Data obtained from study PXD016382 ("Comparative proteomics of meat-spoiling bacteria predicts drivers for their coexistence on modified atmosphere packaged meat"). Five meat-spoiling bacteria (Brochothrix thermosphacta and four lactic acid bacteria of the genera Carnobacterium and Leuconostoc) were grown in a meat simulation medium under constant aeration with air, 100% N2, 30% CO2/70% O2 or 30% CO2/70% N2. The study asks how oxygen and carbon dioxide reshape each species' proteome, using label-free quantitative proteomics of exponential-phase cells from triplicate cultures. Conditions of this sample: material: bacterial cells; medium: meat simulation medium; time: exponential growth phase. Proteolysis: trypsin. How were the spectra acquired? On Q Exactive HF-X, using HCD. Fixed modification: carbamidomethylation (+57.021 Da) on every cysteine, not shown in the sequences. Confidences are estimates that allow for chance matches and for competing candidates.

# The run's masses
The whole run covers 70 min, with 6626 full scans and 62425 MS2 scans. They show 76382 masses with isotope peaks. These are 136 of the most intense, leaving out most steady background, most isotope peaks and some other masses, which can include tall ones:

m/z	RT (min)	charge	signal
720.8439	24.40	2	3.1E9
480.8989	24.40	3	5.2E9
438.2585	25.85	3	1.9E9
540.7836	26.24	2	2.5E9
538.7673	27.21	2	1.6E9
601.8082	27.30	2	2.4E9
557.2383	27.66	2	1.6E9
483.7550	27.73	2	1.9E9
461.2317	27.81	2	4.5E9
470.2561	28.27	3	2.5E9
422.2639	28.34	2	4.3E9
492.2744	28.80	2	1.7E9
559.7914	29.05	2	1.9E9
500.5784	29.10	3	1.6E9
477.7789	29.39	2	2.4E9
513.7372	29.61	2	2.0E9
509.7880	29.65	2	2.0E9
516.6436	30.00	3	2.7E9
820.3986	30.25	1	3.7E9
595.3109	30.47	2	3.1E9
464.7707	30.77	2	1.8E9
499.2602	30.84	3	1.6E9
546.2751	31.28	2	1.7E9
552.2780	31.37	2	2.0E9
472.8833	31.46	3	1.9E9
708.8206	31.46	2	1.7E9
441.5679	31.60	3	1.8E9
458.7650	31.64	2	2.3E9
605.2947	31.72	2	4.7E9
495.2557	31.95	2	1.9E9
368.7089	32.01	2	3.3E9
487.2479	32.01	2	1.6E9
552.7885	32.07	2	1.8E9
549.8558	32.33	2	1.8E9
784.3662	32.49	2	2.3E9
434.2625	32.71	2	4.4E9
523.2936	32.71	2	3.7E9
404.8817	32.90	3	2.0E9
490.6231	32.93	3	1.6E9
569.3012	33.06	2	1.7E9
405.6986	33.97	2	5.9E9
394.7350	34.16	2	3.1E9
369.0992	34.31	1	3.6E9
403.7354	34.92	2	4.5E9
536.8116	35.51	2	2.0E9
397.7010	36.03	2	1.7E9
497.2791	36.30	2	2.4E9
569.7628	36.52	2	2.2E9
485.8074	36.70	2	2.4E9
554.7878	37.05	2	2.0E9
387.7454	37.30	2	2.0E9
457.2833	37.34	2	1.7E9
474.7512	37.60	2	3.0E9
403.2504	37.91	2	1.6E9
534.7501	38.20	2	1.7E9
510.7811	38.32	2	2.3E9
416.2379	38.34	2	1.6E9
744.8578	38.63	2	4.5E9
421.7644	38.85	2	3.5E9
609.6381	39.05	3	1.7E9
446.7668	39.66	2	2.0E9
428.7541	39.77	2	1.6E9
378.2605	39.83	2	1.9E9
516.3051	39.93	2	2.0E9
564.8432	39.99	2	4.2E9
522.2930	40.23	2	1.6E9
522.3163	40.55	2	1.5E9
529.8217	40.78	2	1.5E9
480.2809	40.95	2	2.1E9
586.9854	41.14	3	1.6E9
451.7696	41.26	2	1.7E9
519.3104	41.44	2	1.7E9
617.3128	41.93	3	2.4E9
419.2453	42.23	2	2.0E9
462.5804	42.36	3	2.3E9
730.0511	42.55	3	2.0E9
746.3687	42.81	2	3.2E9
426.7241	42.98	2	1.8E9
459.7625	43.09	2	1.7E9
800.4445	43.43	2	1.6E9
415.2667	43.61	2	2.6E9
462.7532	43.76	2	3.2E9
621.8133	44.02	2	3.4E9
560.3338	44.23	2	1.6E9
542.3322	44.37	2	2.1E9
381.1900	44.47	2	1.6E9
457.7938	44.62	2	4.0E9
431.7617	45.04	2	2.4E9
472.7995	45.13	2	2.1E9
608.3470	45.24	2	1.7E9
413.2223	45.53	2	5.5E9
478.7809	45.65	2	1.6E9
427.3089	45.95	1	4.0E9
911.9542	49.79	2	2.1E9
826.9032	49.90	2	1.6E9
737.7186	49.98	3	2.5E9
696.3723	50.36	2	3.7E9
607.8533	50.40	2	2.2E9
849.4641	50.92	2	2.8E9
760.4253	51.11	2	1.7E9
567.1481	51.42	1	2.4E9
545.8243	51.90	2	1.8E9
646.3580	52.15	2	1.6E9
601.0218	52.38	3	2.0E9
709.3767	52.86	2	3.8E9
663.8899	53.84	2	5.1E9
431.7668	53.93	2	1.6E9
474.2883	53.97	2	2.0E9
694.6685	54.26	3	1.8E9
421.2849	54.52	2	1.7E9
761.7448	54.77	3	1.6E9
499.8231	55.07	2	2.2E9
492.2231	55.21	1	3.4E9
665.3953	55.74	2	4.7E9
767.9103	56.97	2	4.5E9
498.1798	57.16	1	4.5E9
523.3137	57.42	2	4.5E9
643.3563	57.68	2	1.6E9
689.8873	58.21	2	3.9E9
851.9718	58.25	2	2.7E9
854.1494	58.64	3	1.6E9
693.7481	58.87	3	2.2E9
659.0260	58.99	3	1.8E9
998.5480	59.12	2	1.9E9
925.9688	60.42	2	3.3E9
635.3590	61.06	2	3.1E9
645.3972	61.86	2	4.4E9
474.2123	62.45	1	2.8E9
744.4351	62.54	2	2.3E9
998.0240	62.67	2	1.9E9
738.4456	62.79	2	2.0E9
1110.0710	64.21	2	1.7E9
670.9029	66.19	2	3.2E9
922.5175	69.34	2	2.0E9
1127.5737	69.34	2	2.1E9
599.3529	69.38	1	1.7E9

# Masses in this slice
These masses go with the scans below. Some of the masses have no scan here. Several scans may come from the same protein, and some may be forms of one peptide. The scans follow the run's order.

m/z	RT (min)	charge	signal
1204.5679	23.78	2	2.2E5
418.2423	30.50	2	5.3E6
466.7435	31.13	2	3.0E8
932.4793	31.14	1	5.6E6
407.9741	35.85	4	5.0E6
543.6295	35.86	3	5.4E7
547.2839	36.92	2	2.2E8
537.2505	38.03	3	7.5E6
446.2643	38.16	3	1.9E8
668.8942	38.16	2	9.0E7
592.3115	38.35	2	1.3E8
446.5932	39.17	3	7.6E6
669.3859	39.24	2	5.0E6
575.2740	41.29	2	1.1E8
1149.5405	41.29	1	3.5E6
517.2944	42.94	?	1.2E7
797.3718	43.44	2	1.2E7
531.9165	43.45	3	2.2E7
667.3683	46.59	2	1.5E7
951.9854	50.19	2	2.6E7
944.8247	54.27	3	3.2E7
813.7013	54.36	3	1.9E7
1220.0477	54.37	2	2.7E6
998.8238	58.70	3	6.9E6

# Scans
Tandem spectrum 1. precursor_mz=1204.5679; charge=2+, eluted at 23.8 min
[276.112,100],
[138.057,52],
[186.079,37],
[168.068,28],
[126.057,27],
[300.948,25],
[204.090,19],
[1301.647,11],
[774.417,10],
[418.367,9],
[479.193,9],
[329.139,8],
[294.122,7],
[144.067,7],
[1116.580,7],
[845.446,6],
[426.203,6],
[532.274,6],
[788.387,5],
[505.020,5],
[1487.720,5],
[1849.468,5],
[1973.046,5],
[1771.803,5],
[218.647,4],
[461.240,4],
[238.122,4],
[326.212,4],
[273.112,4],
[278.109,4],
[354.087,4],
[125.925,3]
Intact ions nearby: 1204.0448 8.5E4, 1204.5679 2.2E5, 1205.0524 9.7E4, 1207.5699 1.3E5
Peak assignments: no assignments
Likeliest peptide: unknown

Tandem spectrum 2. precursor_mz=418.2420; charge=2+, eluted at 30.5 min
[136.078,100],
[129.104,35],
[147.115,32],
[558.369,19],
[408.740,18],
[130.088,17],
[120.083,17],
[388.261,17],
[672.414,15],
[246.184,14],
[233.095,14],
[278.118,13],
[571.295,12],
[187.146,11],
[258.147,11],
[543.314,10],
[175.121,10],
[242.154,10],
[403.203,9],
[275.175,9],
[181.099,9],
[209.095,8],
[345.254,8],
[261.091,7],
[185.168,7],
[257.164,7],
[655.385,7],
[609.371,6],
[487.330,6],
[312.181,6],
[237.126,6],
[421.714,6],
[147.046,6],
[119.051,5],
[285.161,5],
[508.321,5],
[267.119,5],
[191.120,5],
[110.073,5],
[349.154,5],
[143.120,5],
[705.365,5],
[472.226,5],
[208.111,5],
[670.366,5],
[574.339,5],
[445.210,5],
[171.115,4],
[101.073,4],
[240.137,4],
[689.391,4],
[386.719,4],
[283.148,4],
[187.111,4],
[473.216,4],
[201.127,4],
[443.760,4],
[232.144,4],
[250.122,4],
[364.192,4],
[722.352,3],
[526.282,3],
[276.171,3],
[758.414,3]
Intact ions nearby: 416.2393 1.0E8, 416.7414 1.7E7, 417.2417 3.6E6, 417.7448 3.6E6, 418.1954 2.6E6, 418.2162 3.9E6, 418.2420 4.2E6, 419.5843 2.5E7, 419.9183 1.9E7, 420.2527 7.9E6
Peak assignments: 147.115 is y(1) +K, 275.175 is y(2) +Q, 388.261 is y(3) +L, 487.330 is y(4) +V, 558.369 is y(5) +A, 672.414 is y(6) +N, 278.118 is b(2) +YN, 349.154 is b(3) +A, 129.104 is y(1)-H2O, 130.088 is y(1)-NH3, 257.164 is y(2)-H2O, 258.147 is y(2)-NH3, 655.385 is y(6)-NH3, 261.091 is b(2)-NH3, 250.122 is a(2), 143.120 is int(AV-CO), 171.115 is int(AV), 242.154 is int(LQ), 285.161 is int(NAV), 101.073 is imm. Q, 136.078 is imm. Y
Likeliest peptide: YNAVLQK
Confidence in the match: very strong
Source protein: Peptide ABC transporter substrate-binding protein (RAK27_15790, A0AAW9JWV7)

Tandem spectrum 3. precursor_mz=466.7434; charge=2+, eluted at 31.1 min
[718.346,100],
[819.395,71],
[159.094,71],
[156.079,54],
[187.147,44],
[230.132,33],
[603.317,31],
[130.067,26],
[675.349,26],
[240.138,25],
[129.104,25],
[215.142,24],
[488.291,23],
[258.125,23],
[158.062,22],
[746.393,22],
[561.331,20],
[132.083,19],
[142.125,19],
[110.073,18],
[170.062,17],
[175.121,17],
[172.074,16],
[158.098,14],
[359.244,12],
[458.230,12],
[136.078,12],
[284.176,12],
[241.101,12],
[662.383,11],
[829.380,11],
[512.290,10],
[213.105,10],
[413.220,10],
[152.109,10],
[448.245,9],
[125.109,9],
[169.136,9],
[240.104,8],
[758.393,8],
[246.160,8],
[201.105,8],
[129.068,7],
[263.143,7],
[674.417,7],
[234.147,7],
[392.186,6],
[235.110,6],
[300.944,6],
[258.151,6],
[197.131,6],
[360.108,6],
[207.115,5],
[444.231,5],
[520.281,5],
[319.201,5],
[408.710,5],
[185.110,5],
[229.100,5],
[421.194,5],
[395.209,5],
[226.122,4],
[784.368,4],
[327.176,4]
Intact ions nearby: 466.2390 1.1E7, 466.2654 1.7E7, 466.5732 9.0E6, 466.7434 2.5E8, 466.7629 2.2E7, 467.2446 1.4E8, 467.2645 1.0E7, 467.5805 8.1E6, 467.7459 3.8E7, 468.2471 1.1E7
Peak assignments: 156.079 is y(1) +H, 284.176 is y(2) +K, 413.220 is y(3) +E, 512.290 is y(4) +V, 675.349 is y(5) +Y, 746.393 is y(6) +A, 258.125 is b(2) +WA, 421.194 is b(3) +Y, 395.209 is y(3)-H2O, 230.132 is a(2), 458.230 is p-NH3 2+, 392.186 is int(YVE), 520.281 is int(YVEK), 110.073 is imm. H, 136.078 is imm. Y, 159.094 is imm. W
Likeliest peptide: WAYVEKH
Confidence in the match: very strong
Source protein: Peptide ABC transporter substrate-binding protein (RAK27_15790, A0AAW9JWV7)

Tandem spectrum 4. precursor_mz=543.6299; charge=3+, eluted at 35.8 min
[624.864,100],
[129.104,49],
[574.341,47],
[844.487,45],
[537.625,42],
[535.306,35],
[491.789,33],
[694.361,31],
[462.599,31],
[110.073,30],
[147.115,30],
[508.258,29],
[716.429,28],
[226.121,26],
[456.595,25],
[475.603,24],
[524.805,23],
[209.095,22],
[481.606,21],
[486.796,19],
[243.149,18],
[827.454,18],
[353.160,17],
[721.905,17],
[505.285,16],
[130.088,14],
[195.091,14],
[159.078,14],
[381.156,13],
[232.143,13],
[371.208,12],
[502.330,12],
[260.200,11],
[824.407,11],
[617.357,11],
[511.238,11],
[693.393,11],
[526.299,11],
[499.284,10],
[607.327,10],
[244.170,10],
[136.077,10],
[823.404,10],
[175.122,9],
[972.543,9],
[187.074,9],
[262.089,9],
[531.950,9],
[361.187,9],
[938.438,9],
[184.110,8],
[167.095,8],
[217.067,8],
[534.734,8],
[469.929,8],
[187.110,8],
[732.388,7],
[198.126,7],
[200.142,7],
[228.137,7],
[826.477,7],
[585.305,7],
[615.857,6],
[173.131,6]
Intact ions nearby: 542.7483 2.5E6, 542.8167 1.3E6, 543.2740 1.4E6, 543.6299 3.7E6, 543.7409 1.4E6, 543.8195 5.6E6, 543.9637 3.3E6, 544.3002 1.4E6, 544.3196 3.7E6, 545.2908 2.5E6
Peak assignments: 175.122 is y(1) +R, 524.805 is y(9) 2+, 574.341 is y(10) 2+ +V, 624.864 is y(11) 2+ +T, 693.393 is y(12) 2+ +H, 462.599 is y(12) 3+, 721.905 is y(13) 2+ +G, 481.606 is y(13) 3+, 505.285 is y(14) 3+ +A, 187.074 is b(2) +DA, 381.156 is b(4) +GH, 732.388 is y(6)-NH3, 615.857 is y(11)-H2O 2+, 159.078 is a(2), 353.160 is a(4), 537.625 is p-H2O 3+, 110.073 is imm. H, 136.077 is imm. Y
Likeliest peptide: DAGHTVSIVTGRPYR
Confidence in the match: strong
Source protein: Cof-type HAD-IIB family hydrolase (RAK27_17355, A0AAW9K3S6)
Probably co-isolated: NKQVDELLK/2 at m/z 543.82, with 147.115 is y(1), 243.149 is b(2), 260.200 is y(2), 371.208 is b(3), 502.330 is y(4), 585.305 is b(5), 617.357 is y(5), 716.429 is y(6), 844.487 is y(7)

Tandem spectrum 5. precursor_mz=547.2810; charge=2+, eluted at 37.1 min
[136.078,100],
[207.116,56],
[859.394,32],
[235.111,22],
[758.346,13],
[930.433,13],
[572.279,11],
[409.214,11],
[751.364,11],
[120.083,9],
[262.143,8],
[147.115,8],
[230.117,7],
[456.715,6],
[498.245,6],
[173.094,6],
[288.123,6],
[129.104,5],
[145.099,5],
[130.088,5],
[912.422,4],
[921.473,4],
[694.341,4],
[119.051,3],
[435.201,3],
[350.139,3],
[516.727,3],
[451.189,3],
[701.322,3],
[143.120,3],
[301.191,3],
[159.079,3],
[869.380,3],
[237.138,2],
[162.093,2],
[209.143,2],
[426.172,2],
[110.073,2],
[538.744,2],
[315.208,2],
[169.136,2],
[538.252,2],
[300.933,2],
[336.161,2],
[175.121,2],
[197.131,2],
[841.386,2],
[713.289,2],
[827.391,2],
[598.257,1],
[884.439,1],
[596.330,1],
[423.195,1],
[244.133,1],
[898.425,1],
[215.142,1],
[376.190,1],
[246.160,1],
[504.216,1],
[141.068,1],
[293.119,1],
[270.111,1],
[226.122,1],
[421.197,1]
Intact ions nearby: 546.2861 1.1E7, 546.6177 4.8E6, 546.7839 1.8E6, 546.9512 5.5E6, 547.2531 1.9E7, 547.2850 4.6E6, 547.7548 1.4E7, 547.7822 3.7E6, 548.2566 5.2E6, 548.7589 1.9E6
Peak assignments: 175.121 is y(1) +R, 694.341 is y(5), 751.364 is y(6) +G, 376.190 is y(6) 2+, 921.473 is y(8) +GI, 173.094 is b(2) +TA, 230.117 is b(3) +G, 145.099 is a(2), 136.078 is imm. Y
Likeliest peptide: TAGIGPMYQR
Confidence in the match: strong
Source protein: Peptide ABC transporter substrate-binding protein (RAK27_15790, A0AAW9JWV7)

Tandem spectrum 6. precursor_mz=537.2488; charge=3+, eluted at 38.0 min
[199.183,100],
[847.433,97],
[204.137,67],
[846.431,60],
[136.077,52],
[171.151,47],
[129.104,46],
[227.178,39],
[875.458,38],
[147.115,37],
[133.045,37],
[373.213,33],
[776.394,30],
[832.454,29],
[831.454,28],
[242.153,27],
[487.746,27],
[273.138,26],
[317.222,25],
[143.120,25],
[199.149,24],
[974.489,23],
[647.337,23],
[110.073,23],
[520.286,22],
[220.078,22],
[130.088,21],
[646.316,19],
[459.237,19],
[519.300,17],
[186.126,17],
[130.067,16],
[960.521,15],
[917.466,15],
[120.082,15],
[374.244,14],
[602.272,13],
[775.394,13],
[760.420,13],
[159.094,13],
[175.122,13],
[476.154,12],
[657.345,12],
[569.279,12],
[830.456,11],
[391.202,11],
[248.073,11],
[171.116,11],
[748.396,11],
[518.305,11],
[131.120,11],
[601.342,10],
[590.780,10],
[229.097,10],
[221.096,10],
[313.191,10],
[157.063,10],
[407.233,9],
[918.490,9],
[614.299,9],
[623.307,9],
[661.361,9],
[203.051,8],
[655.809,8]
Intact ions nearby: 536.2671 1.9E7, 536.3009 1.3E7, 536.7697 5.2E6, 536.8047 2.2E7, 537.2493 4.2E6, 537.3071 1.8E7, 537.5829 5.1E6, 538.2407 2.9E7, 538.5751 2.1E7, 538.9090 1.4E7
Peak assignments: 175.122 is y(1) +R, 590.780 is y(9) 2+, 273.138 is a(2), 110.073 is imm. H, 136.077 is imm. Y, 159.094 is imm. W
Likeliest peptide: NWESQYHM(+15.99)TLER
Confidence in the match: weak
Source protein: Cof-type HAD-IIB family hydrolase (RAK27_17355, A0AAW9K3S6), if the peptide is right

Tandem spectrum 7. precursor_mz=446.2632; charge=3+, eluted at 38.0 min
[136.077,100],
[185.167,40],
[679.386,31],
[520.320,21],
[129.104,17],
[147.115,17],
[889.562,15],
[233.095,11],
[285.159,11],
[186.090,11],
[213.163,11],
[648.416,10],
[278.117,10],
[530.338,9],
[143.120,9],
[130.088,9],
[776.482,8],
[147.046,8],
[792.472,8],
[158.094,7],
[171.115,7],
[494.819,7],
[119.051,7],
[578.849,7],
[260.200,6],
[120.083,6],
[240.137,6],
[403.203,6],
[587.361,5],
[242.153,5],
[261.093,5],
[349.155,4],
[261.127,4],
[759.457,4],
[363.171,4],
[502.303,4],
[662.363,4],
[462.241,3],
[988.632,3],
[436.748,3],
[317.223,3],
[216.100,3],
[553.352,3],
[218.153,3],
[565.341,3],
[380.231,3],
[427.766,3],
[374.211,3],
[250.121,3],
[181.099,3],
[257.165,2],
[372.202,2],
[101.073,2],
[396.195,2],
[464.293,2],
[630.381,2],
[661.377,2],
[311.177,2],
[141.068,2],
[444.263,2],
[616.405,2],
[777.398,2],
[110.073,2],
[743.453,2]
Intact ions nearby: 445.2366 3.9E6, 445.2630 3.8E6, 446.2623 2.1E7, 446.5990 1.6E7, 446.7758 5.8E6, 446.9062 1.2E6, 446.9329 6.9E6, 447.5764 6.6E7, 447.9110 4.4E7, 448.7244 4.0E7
Relative to scan 2, this peptide measures about 501.30 Da heavier. Shared peaks include scan 2's b(2), b(3) and y(1). Moved by the same mass: that scan's y(2) to 776.482 (y(6) here), y(3) to 889.562 (y(7) here), y(4) to 988.632 (y(8) here).
Peak assignments: 147.115 is y(1) +K, 260.200 is y(2) +I, 520.320 is y(4) +PY, 648.416 is y(5) +K, 776.482 is y(6) +Q, 889.562 is y(7) +L, 988.632 is y(8) +V, 494.819 is y(8) 2+, 530.338 is y(9) 2+ +A, 587.361 is y(10) 2+ +N, 278.117 is b(2) +YN, 349.155 is b(3) +A, 129.104 is y(1)-H2O, 130.088 is y(1)-NH3, 759.457 is y(6)-NH3, 380.231 is y(6)-NH3 2+, 578.849 is y(10)-NH3 2+, 261.093 is b(2)-NH3, 250.121 is a(2), 143.120 is int(AV-CO), 158.094 is int(NA-CO), 171.115 is int(AV), 185.167 is int(VL-CO), 186.090 is int(NA), 213.163 is int(VL), 242.153 is int(LQ), 257.165 is int(QK), 261.127 is int(PY), 285.159 is int(NAV), 374.211 is int(PYI), 101.073 is imm. Q, 136.077 is imm. Y
Likeliest peptide: YNAVLQKPYIK
Confidence in the match: very strong
Source protein: Peptide ABC transporter substrate-binding protein (RAK27_15790, A0AAW9JWV7)

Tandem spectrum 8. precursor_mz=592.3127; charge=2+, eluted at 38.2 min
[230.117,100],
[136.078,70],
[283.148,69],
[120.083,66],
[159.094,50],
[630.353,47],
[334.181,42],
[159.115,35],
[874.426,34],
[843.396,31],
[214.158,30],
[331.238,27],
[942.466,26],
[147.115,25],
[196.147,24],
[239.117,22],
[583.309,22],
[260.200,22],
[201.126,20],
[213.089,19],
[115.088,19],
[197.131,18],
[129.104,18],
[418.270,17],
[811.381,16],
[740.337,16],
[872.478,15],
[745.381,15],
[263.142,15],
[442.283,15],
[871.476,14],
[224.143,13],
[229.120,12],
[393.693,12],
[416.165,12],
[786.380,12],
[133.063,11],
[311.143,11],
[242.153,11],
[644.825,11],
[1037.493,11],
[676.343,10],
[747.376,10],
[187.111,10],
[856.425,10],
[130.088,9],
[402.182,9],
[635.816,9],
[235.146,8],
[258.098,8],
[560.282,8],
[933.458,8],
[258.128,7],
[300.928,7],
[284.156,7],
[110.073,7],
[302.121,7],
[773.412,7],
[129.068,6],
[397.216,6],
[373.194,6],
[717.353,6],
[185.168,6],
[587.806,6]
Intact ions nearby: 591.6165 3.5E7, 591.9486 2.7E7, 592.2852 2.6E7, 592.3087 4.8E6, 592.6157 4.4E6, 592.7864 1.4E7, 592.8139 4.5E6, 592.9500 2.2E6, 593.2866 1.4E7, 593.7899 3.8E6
Peak assignments: 147.115 is y(1) +K, 397.216 is y(3) +SY, 560.282 is y(4) +Y, 786.380 is y(6) +PE, 393.693 is y(6) 2+, 843.396 is y(7) +G, 942.466 is y(8) +V, 242.153 is b(2) +QI, 874.426 is b(8), 1037.493 is b(9) +Y, 129.104 is y(1)-H2O, 130.088 is y(1)-NH3, 224.143 is b(2)-H2O, 856.425 is b(8)-H2O, 214.158 is a(2), 583.309 is p-H2O 2+, 136.078 is imm. Y
Likeliest peptide: QIVGPEYSYK
Confidence in the match: strong
Next best: QLVGPEYSYK (very weak)
Leucine and isoleucine cannot be told apart here.
Source protein: Peptide ABC transporter substrate-binding protein (RAK27_15790, A0AAW9JWV7)

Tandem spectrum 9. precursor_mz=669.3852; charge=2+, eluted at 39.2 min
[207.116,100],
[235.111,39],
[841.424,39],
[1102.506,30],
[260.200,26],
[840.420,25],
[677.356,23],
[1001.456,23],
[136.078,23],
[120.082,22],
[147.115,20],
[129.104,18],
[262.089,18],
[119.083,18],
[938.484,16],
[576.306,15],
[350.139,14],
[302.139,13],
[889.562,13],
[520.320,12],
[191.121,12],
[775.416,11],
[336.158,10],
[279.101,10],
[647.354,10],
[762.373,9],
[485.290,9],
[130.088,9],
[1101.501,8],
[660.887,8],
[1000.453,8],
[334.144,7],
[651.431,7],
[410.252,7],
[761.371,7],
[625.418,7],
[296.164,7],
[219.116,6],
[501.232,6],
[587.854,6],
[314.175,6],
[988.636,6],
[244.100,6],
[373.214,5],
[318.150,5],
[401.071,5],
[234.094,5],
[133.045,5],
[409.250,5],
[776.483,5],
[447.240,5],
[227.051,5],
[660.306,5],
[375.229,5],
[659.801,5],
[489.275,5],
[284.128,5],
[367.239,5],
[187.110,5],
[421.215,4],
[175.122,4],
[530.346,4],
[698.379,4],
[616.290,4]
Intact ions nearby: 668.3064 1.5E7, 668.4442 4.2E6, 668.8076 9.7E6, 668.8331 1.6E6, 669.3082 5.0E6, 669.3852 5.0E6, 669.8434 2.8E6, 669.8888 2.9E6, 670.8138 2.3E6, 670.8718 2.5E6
Against scan 7, the neutral mass is about 0.99 Da heavier. Shared peaks include that scan's y(1), y(2), y(4), y(6), y(7) and y(8). Shifted by that mass, divided by the ion's charge: that scan's b(2) to 279.101, b(3) to 350.139, y(10) 2+ to 587.854.
Peak assignments: 147.115 is y(1) +K, 260.200 is y(2) +I, 520.320 is y(4) +PY, 776.483 is y(6) +QK, 889.562 is y(7) +L, 988.636 is y(8) +V, 587.854 is y(10) 2+ +N(+0.98)A, 279.101 is b(2) +YN(+0.98), 350.139 is b(3) +A, 129.104 is y(1)-H2O, 130.088 is y(1)-NH3, 136.078 is imm. Y
Likeliest peptide: YN(+0.98)AVLQKPYIK
Confidence in the match: very strong
Source protein: Peptide ABC transporter substrate-binding protein (RAK27_15790, A0AAW9JWV7)

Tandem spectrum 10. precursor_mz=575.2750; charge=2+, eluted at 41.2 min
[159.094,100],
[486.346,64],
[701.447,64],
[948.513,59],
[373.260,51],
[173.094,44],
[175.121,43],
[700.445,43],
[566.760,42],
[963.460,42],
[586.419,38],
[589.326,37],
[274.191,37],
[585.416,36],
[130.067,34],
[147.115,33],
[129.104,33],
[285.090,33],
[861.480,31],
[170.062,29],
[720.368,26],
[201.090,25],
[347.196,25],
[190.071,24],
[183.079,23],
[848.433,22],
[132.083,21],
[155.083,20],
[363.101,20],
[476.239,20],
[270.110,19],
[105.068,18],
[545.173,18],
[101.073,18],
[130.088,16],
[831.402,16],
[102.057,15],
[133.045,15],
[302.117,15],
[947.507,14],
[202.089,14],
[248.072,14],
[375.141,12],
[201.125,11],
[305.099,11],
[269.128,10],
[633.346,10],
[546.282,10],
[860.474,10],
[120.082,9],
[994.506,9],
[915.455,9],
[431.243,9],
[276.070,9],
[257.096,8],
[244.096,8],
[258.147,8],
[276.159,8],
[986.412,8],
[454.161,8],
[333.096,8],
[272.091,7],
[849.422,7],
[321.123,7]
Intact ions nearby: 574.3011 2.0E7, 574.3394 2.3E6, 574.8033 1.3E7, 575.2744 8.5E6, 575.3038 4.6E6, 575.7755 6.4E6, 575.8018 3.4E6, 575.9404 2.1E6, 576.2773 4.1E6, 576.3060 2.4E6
Peak assignments: 147.115 is y(1) +K, 276.159 is y(2) +E, 347.196 is y(3) +A, 476.239 is y(4) +E, 589.326 is y(5) +L, 720.368 is y(6) +M, 848.433 is y(7) +Q, 963.460 is y(8) +D, 302.117 is b(2) +WD, 129.104 is y(1)-H2O, 130.088 is y(1)-NH3, 258.147 is y(2)-H2O, 831.402 is y(7)-NH3, 986.412 is b(8)-NH3, 566.760 is p-NH3 2+, 101.073 is imm. Q, 102.057 is imm. E, 159.094 is imm. W
Likeliest peptide: WDQMLEAEK
Confidence in the match: very strong
Source protein: Peptide ABC transporter substrate-binding protein (RAK27_15790, A0AAW9JWV7)

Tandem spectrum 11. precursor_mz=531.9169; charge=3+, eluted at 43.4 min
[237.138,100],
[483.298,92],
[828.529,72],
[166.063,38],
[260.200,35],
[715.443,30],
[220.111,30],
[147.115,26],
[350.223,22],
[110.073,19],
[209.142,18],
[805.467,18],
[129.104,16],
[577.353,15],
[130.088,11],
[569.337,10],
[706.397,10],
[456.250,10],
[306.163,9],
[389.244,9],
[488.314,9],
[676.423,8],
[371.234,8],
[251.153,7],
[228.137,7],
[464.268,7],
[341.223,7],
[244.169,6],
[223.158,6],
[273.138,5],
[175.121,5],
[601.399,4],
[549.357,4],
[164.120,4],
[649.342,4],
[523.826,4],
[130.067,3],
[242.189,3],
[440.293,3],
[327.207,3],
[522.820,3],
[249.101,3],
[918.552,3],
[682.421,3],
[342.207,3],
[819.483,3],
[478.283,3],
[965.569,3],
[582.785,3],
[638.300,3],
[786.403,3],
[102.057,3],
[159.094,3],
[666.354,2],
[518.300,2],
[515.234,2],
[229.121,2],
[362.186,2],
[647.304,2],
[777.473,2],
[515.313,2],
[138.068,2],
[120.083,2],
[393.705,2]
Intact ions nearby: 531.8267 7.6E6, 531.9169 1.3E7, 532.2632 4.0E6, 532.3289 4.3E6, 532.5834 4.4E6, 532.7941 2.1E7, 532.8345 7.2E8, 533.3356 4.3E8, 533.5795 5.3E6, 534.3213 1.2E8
Peak assignments: 175.121 is y(1) +R, 518.300 is y(4) +TLE, 649.342 is y(5) +M, 786.403 is y(6) +H, 393.705 is y(6) 2+, 582.785 is y(9) 2+ +SQY, 647.304 is y(10) 2+ +E, 638.300 is y(10)-H2O 2+, 273.138 is a(2), 102.057 is imm. E, 110.073 is imm. H, 159.094 is imm. W
Likeliest peptide: NWESQYHMTLER
Confidence in the match: strong
Source protein: Cof-type HAD-IIB family hydrolase (RAK27_17355, A0AAW9K3S6)
Probably co-isolated: VHINIVEIK/2 at m/z 532.83, with 147.115 is y(1), 237.138 is b(2), 260.200 is y(2), 350.223 is b(3), 389.244 is y(3), 464.268 is b(4), 488.314 is y(4), 577.353 is b(5), 601.399 is y(5), 676.423 is b(6), 715.443 is y(6), 805.467 is b(7), 828.529 is y(7), 918.552 is b(8)

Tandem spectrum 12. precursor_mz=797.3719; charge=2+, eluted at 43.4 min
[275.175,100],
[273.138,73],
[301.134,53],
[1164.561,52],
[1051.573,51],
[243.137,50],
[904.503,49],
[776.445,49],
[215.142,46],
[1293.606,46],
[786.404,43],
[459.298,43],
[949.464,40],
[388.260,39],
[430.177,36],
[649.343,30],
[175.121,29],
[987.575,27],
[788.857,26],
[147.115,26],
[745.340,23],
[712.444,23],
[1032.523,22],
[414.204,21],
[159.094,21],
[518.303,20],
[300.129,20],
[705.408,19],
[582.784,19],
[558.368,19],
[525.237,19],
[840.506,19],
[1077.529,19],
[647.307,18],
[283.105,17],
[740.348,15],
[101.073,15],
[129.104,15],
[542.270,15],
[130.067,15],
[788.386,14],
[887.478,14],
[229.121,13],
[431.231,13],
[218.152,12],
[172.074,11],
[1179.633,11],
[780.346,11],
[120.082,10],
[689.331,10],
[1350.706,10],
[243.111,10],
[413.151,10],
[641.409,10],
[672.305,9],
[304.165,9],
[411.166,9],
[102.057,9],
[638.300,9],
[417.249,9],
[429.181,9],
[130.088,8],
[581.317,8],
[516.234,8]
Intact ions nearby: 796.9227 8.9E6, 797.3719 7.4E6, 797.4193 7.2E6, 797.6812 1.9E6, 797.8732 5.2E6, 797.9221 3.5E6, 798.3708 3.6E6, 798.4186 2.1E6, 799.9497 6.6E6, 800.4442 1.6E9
The same neutral mass as scan 11, in a different charge state and at about the same time. Shared peaks include scan 11's y(1), y(4), y(5), y(6), y(9) 2+ and y(10) 2+.
Peak assignments: 175.121 is y(1) +R, 304.165 is y(2) +E, 417.249 is y(3) +L, 518.303 is y(4) +T, 649.343 is y(5) +M, 786.404 is y(6) +H, 949.464 is y(7) +Y, 1077.529 is y(8) +Q, 1164.561 is y(9) +S, 582.784 is y(9) 2+, 1293.606 is y(10) +E, 647.307 is y(10) 2+, 740.348 is y(11) 2+ +W, 301.134 is b(2) +NW, 430.177 is b(3) +E, 638.300 is y(10)-H2O 2+, 413.151 is b(3)-NH3, 273.138 is a(2), 788.857 is p-NH3 2+, 101.073 is imm. Q, 102.057 is imm. E, 159.094 is imm. W
Likeliest peptide: NWESQYHMTLER
Confidence in the match: very strong
Source protein: Cof-type HAD-IIB family hydrolase (RAK27_17355, A0AAW9K3S6)
Probably co-isolated: LEGNQFQAM(+15.99)VAIGAK/2 at m/z 796.91, with 147.115 is y(1), 218.152 is y(2), 243.137 is b(2), 275.175 is y(3), 388.260 is y(4), 414.204 is b(4), 459.298 is y(5), 558.368 is y(6), 689.331 is b(6), 705.408 is y(7), 776.445 is y(8), 904.503 is y(9), 1051.573 is y(10), 1179.633 is y(11), 1350.706 is y(13)

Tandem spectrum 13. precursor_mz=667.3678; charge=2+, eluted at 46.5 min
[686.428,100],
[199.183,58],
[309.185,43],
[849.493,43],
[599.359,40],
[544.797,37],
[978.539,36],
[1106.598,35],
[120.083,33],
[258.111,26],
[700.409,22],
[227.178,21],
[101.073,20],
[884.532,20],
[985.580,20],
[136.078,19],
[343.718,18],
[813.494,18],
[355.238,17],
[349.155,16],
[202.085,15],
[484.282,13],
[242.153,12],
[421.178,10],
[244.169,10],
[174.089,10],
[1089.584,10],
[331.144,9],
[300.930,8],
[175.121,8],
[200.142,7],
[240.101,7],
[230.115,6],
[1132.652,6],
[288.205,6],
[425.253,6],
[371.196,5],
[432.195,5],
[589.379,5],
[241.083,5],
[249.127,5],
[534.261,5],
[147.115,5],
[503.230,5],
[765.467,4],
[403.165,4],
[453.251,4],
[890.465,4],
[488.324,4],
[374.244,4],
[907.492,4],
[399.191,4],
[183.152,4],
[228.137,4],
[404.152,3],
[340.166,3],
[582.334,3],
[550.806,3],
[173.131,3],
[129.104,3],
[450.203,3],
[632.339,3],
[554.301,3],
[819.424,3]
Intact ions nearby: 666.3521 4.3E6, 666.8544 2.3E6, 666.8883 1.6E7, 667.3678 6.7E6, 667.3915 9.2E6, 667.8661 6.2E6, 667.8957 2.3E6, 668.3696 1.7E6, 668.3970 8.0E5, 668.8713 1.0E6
Peak assignments: 147.115 is y(1) +K, 374.244 is y(3) +NL, 599.359 is y(5) +PQ, 700.409 is y(6) +T, 813.494 is y(7) +L, 884.532 is y(8) +A, 985.580 is y(9) +T, 1132.652 is y(10) +F, 202.085 is b(2) +NS, 349.155 is b(3) +F, 450.203 is b(4) +T, 129.104 is y(1)-H2O, 582.334 is y(5)-NH3, 331.144 is b(3)-H2O, 432.195 is b(4)-H2O, 503.230 is b(5)-H2O, 174.089 is a(2), 340.166 is int(PQN), 453.251 is int(PQNL), 101.073 is imm. Q, 120.083 is imm. F
Likeliest peptide: NSFTALTPQNLK
Confidence in the match: very strong
Source protein: Cof-type HAD-IIB family hydrolase (RAK27_17355, A0AAW9K3S6)
Probably co-isolated: LIQEYPTTVLR/2 at m/z 666.89, with 175.121 is y(1), 227.178 is b(2), 288.205 is y(2), 355.238 is b(3), 484.282 is b(4), 488.324 is y(4), 589.379 is y(5), 686.428 is y(6), 849.493 is y(7), 978.539 is y(8), 1106.598 is y(9)

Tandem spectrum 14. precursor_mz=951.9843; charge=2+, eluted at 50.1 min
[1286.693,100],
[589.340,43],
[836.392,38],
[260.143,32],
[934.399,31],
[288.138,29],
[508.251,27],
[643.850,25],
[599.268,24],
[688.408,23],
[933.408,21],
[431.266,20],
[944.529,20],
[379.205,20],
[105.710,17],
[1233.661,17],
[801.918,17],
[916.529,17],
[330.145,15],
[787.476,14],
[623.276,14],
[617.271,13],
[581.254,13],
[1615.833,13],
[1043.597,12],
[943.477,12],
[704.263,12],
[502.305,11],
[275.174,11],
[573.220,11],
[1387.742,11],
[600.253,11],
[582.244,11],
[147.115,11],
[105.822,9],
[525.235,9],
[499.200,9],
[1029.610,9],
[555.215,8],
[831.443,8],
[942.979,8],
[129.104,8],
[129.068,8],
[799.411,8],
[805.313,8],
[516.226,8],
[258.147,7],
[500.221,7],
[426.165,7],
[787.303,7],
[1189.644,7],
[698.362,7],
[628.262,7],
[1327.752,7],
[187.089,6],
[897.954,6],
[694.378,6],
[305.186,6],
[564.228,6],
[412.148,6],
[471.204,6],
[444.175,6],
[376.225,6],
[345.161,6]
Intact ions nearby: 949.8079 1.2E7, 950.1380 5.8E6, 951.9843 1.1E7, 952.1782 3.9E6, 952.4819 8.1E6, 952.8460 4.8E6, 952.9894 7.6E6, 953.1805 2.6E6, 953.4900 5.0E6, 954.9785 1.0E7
Peak assignments: 147.115 is y(1) +K, 275.174 is y(2) +Q, 431.266 is y(4) +GV, 502.305 is y(5) +A, 589.340 is y(6) +S, 688.408 is y(7) +V, 787.476 is y(8) +V, 916.529 is y(9) +E, 1029.610 is y(10) +L, 1189.644 is y(11) +C, 1286.693 is y(12) +P, 643.850 is y(12) 2+, 1387.742 is y(13) +T, 694.378 is y(13) 2+, 1615.833 is y(16) +GGN, 288.138 is b(2) +TW, 345.161 is b(3) +G, 516.226 is b(5) +GN, 617.271 is b(6) +T, 129.104 is y(1)-H2O, 258.147 is y(2)-NH3, 799.411 is y(16)-H2O 2+, 499.200 is b(5)-NH3, 599.268 is b(6)-H2O, 600.253 is b(6)-NH3, 260.143 is a(2), 942.979 is p-H2O 2+, 943.477 is p-NH3 2+, 129.068 is int(AG), 330.145 is int(GGNT), 500.221 is int(PCLE), 698.362 is int(PCLEVV)
Likeliest peptide: TWGGNTPCLEVVSAGVQK
Confidence in the match: very strong
Source protein: Cof-type HAD-IIB family hydrolase (RAK27_17355, A0AAW9K3S6)

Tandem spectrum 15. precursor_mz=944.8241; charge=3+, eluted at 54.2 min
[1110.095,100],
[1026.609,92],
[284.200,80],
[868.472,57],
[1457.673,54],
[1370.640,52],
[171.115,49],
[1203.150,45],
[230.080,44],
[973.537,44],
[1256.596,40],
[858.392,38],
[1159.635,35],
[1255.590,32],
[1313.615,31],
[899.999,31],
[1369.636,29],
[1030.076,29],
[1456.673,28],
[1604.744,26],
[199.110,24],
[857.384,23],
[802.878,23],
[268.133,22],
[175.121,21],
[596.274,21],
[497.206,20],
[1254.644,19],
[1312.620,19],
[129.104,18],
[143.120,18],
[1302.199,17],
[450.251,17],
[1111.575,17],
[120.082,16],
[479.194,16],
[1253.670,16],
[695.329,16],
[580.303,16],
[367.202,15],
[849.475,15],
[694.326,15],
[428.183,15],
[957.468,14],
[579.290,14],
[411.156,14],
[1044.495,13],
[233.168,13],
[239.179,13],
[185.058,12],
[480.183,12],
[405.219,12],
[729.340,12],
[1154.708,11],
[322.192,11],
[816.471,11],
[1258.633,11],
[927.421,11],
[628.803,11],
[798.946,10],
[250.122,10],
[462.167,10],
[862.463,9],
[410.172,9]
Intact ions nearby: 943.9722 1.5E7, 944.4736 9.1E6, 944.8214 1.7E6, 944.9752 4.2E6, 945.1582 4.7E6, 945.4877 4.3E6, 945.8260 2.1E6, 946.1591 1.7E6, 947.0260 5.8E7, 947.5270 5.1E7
Peak assignments: 175.121 is y(1) +R, 816.471 is y(7), 1026.609 is y(9) +PI, 1154.708 is y(10) +K, 798.946 is y(14) 2+, 849.475 is y(15) 2+ +T, 899.999 is y(16) 2+ +T, 973.537 is y(17) 2+ +F, 1030.076 is y(18) 2+ +L, 1110.095 is y(19) 2+ +C, 1159.635 is y(20) 2+ +V, 1203.150 is y(21) 2+ +S, 1253.670 is y(22) 2+ +T, 1302.199 is y(23) 2+ +P, 868.472 is y(23) 3+, 230.080 is b(2) +DN, 428.183 is b(4) +PT, 410.172 is b(4)-H2O, 411.156 is b(4)-NH3, 497.206 is b(5)-H2O, 596.274 is b(6)-H2O, 120.082 is imm. F
Likeliest peptide: DNPTSVCLFTTAENQKPITNELIAR
Confidence in the match: very strong
Source protein: Cof-type HAD-IIB family hydrolase (RAK27_17355, A0AAW9K3S6)

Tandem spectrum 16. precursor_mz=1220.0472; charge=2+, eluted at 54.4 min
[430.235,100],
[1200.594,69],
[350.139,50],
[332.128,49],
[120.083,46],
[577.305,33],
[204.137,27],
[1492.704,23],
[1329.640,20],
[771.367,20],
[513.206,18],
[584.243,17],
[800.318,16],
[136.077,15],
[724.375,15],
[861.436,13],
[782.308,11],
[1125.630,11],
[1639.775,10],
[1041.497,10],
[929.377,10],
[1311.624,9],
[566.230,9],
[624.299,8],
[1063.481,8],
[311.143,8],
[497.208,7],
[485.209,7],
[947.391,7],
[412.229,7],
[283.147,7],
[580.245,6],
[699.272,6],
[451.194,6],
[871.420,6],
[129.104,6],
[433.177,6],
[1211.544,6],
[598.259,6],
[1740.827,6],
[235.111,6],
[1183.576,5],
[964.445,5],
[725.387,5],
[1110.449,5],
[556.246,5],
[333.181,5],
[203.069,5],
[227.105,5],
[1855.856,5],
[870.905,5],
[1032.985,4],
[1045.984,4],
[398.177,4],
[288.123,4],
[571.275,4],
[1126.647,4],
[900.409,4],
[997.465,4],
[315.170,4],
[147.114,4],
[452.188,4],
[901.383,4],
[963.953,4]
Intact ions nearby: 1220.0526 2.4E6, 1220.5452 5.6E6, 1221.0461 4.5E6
Peak assignments: 147.114 is y(1) +K, 204.137 is y(2) +G, 333.181 is y(3) +E, 430.235 is y(4) +P, 577.305 is y(5) +F, 724.375 is y(6) +F, 861.436 is y(7) +H, 1200.594 is y(10) +PNQ, 1329.640 is y(11) +E, 1492.704 is y(12) +Y, 1639.775 is y(13) +F, 1740.827 is y(14) +T, 1855.856 is y(15) +D, 963.953 is y(16) 2+ +A, 203.069 is b(2) +DS, 350.139 is b(3) +F, 513.206 is b(4) +Y, 584.243 is b(5) +A, 699.272 is b(6) +D, 800.318 is b(7) +T, 947.391 is b(8) +F, 1110.449 is b(9) +Y, 129.104 is y(1)-H2O, 315.170 is y(3)-H2O, 1183.576 is y(10)-NH3, 1311.624 is y(11)-H2O, 332.128 is b(3)-H2O, 566.230 is b(5)-H2O, 782.308 is b(7)-H2O, 929.377 is b(8)-H2O, 485.209 is a(4), 556.246 is a(5), 1211.544 is p-NH3 2+, 227.105 is int(EP), 235.111 is int(SF), 283.147 is int(FY-CO), 288.123 is int(ADT), 311.143 is int(FY), 398.177 is int(SFY), 497.208 is int(FYAD), 624.299 is int(PNQHF), 771.367 is int(PNQHFF), 120.083 is imm. F, 136.077 is imm. Y
Likeliest peptide: DSFYADTFYEPNQHFFPEGK
Confidence in the match: very strong
Source protein: Cof-type HAD-IIB family hydrolase (RAK27_17355, A0AAW9K3S6)

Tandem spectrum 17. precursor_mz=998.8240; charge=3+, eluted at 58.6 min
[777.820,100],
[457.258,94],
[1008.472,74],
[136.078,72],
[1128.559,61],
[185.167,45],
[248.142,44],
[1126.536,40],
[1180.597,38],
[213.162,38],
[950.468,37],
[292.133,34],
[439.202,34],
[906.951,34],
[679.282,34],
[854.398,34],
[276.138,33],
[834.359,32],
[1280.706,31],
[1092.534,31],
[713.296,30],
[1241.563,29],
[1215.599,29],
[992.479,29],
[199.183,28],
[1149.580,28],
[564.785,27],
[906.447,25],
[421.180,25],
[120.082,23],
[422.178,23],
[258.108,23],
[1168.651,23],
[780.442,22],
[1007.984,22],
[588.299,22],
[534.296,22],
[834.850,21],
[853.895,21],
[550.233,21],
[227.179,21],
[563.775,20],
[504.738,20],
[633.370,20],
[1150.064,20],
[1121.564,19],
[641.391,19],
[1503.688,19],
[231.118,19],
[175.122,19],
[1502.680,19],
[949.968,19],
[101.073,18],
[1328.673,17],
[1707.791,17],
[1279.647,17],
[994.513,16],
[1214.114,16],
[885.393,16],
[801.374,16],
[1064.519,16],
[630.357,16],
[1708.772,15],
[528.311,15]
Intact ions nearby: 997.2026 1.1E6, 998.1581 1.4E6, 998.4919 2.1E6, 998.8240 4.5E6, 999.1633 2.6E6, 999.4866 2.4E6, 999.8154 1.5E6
Peak assignments: 175.122 is y(1) +R, 457.258 is y(4) +PAN, 588.299 is y(5) +M, 885.393 is y(7) +CH, 1126.536 is y(10) +GAL, 563.775 is y(10) 2+, 1241.563 is y(11) +N(+0.98), 1502.680 is y(13) +NF, 801.374 is y(14) 2+ +V, 906.447 is y(16) 2+ +PI, 949.968 is y(17) 2+ +S, 1092.534 is y(20) 2+ +GLD, 276.138 is b(2) +QF, 439.202 is b(3) +Y, 422.178 is b(3)-NH3, 550.233 is b(4)-NH3, 679.282 is b(5)-NH3, 101.073 is a(1), 248.142 is a(2), 992.479 is p-NH3 3+, 421.180 is int(YQE), 120.082 is imm. F, 136.078 is imm. Y, 906.951 is y(16) 2+ 13C, 950.468 is y(17) 2+ 13C, 1503.688 is y(13) 13C
Likeliest peptide: QFYQELGLDSPIVNFN(+0.98)GALCHMPANR at M+2
Confidence in the match: strong
Source protein: Cof-type HAD-IIB family hydrolase (RAK27_17355, A0AAW9K3S6)

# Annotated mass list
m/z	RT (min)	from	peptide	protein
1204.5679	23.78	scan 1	not assigned	-
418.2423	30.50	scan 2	YNAVLQK	Peptide ABC transporter substrate-binding protein (A0AAW9JWV7)
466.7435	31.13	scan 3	WAYVEKH	Peptide ABC transporter substrate-binding protein (A0AAW9JWV7)
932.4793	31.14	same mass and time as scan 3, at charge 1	WAYVEKH	Peptide ABC transporter substrate-binding protein (A0AAW9JWV7)
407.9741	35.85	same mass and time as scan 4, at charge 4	DAGHTVSIVTGRPYR	Cof-type HAD-IIB family hydrolase (A0AAW9K3S6)
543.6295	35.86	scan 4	DAGHTVSIVTGRPYR	Cof-type HAD-IIB family hydrolase (A0AAW9K3S6)
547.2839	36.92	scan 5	TAGIGPMYQR	Peptide ABC transporter substrate-binding protein (A0AAW9JWV7)
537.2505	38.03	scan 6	NWESQYHM(+15.99)TLER (uncertain)	Cof-type HAD-IIB family hydrolase (A0AAW9K3S6), if the peptide is right
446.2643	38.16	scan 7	YNAVLQKPYIK	Peptide ABC transporter substrate-binding protein (A0AAW9JWV7)
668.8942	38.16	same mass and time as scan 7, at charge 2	YNAVLQKPYIK	Peptide ABC transporter substrate-binding protein (A0AAW9JWV7)
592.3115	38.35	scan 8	QIVGPEYSYK	Peptide ABC transporter substrate-binding protein (A0AAW9JWV7)
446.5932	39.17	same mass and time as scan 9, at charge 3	YN(+0.98)AVLQKPYIK	Peptide ABC transporter substrate-binding protein (A0AAW9JWV7)
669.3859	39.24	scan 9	YN(+0.98)AVLQKPYIK	Peptide ABC transporter substrate-binding protein (A0AAW9JWV7)
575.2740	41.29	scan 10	WDQMLEAEK	Peptide ABC transporter substrate-binding protein (A0AAW9JWV7)
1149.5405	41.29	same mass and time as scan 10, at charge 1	WDQMLEAEK	Peptide ABC transporter substrate-binding protein (A0AAW9JWV7)
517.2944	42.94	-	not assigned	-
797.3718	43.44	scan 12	NWESQYHMTLER	Cof-type HAD-IIB family hydrolase (A0AAW9K3S6)
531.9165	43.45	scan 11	NWESQYHMTLER	Cof-type HAD-IIB family hydrolase (A0AAW9K3S6)
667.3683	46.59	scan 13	NSFTALTPQNLK	Cof-type HAD-IIB family hydrolase (A0AAW9K3S6)
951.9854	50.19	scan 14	TWGGNTPCLEVVSAGVQK	Cof-type HAD-IIB family hydrolase (A0AAW9K3S6)
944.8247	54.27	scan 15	DNPTSVCLFTTAENQKPITNELIAR	Cof-type HAD-IIB family hydrolase (A0AAW9K3S6)
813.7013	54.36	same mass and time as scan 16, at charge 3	DSFYADTFYEPNQHFFPEGK	Cof-type HAD-IIB family hydrolase (A0AAW9K3S6)
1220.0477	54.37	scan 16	DSFYADTFYEPNQHFFPEGK	Cof-type HAD-IIB family hydrolase (A0AAW9K3S6)
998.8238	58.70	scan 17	QFYQELGLDSPIVNFN(+0.98)GALCHMPANR at M+2	Cof-type HAD-IIB family hydrolase (A0AAW9K3S6)

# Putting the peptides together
- Scans 2, 3, 5, 7, 8, 9 and 10: 6 peptides of Peptide ABC transporter substrate-binding protein (RAK27_15790, A0AAW9JWV7). These scans cover residues 508-516, 521-541 and 546-562 of its 562 residues.
- Scans 4, 11, 12, 13, 14, 15, 16 and 17: 7 peptides of Cof-type HAD-IIB family hydrolase (RAK27_17355, A0AAW9K3S6). These scans cover residues 34-48, 52-89, 113-169 and 178-195 of its 270 residues. Scan 6 may belong here too.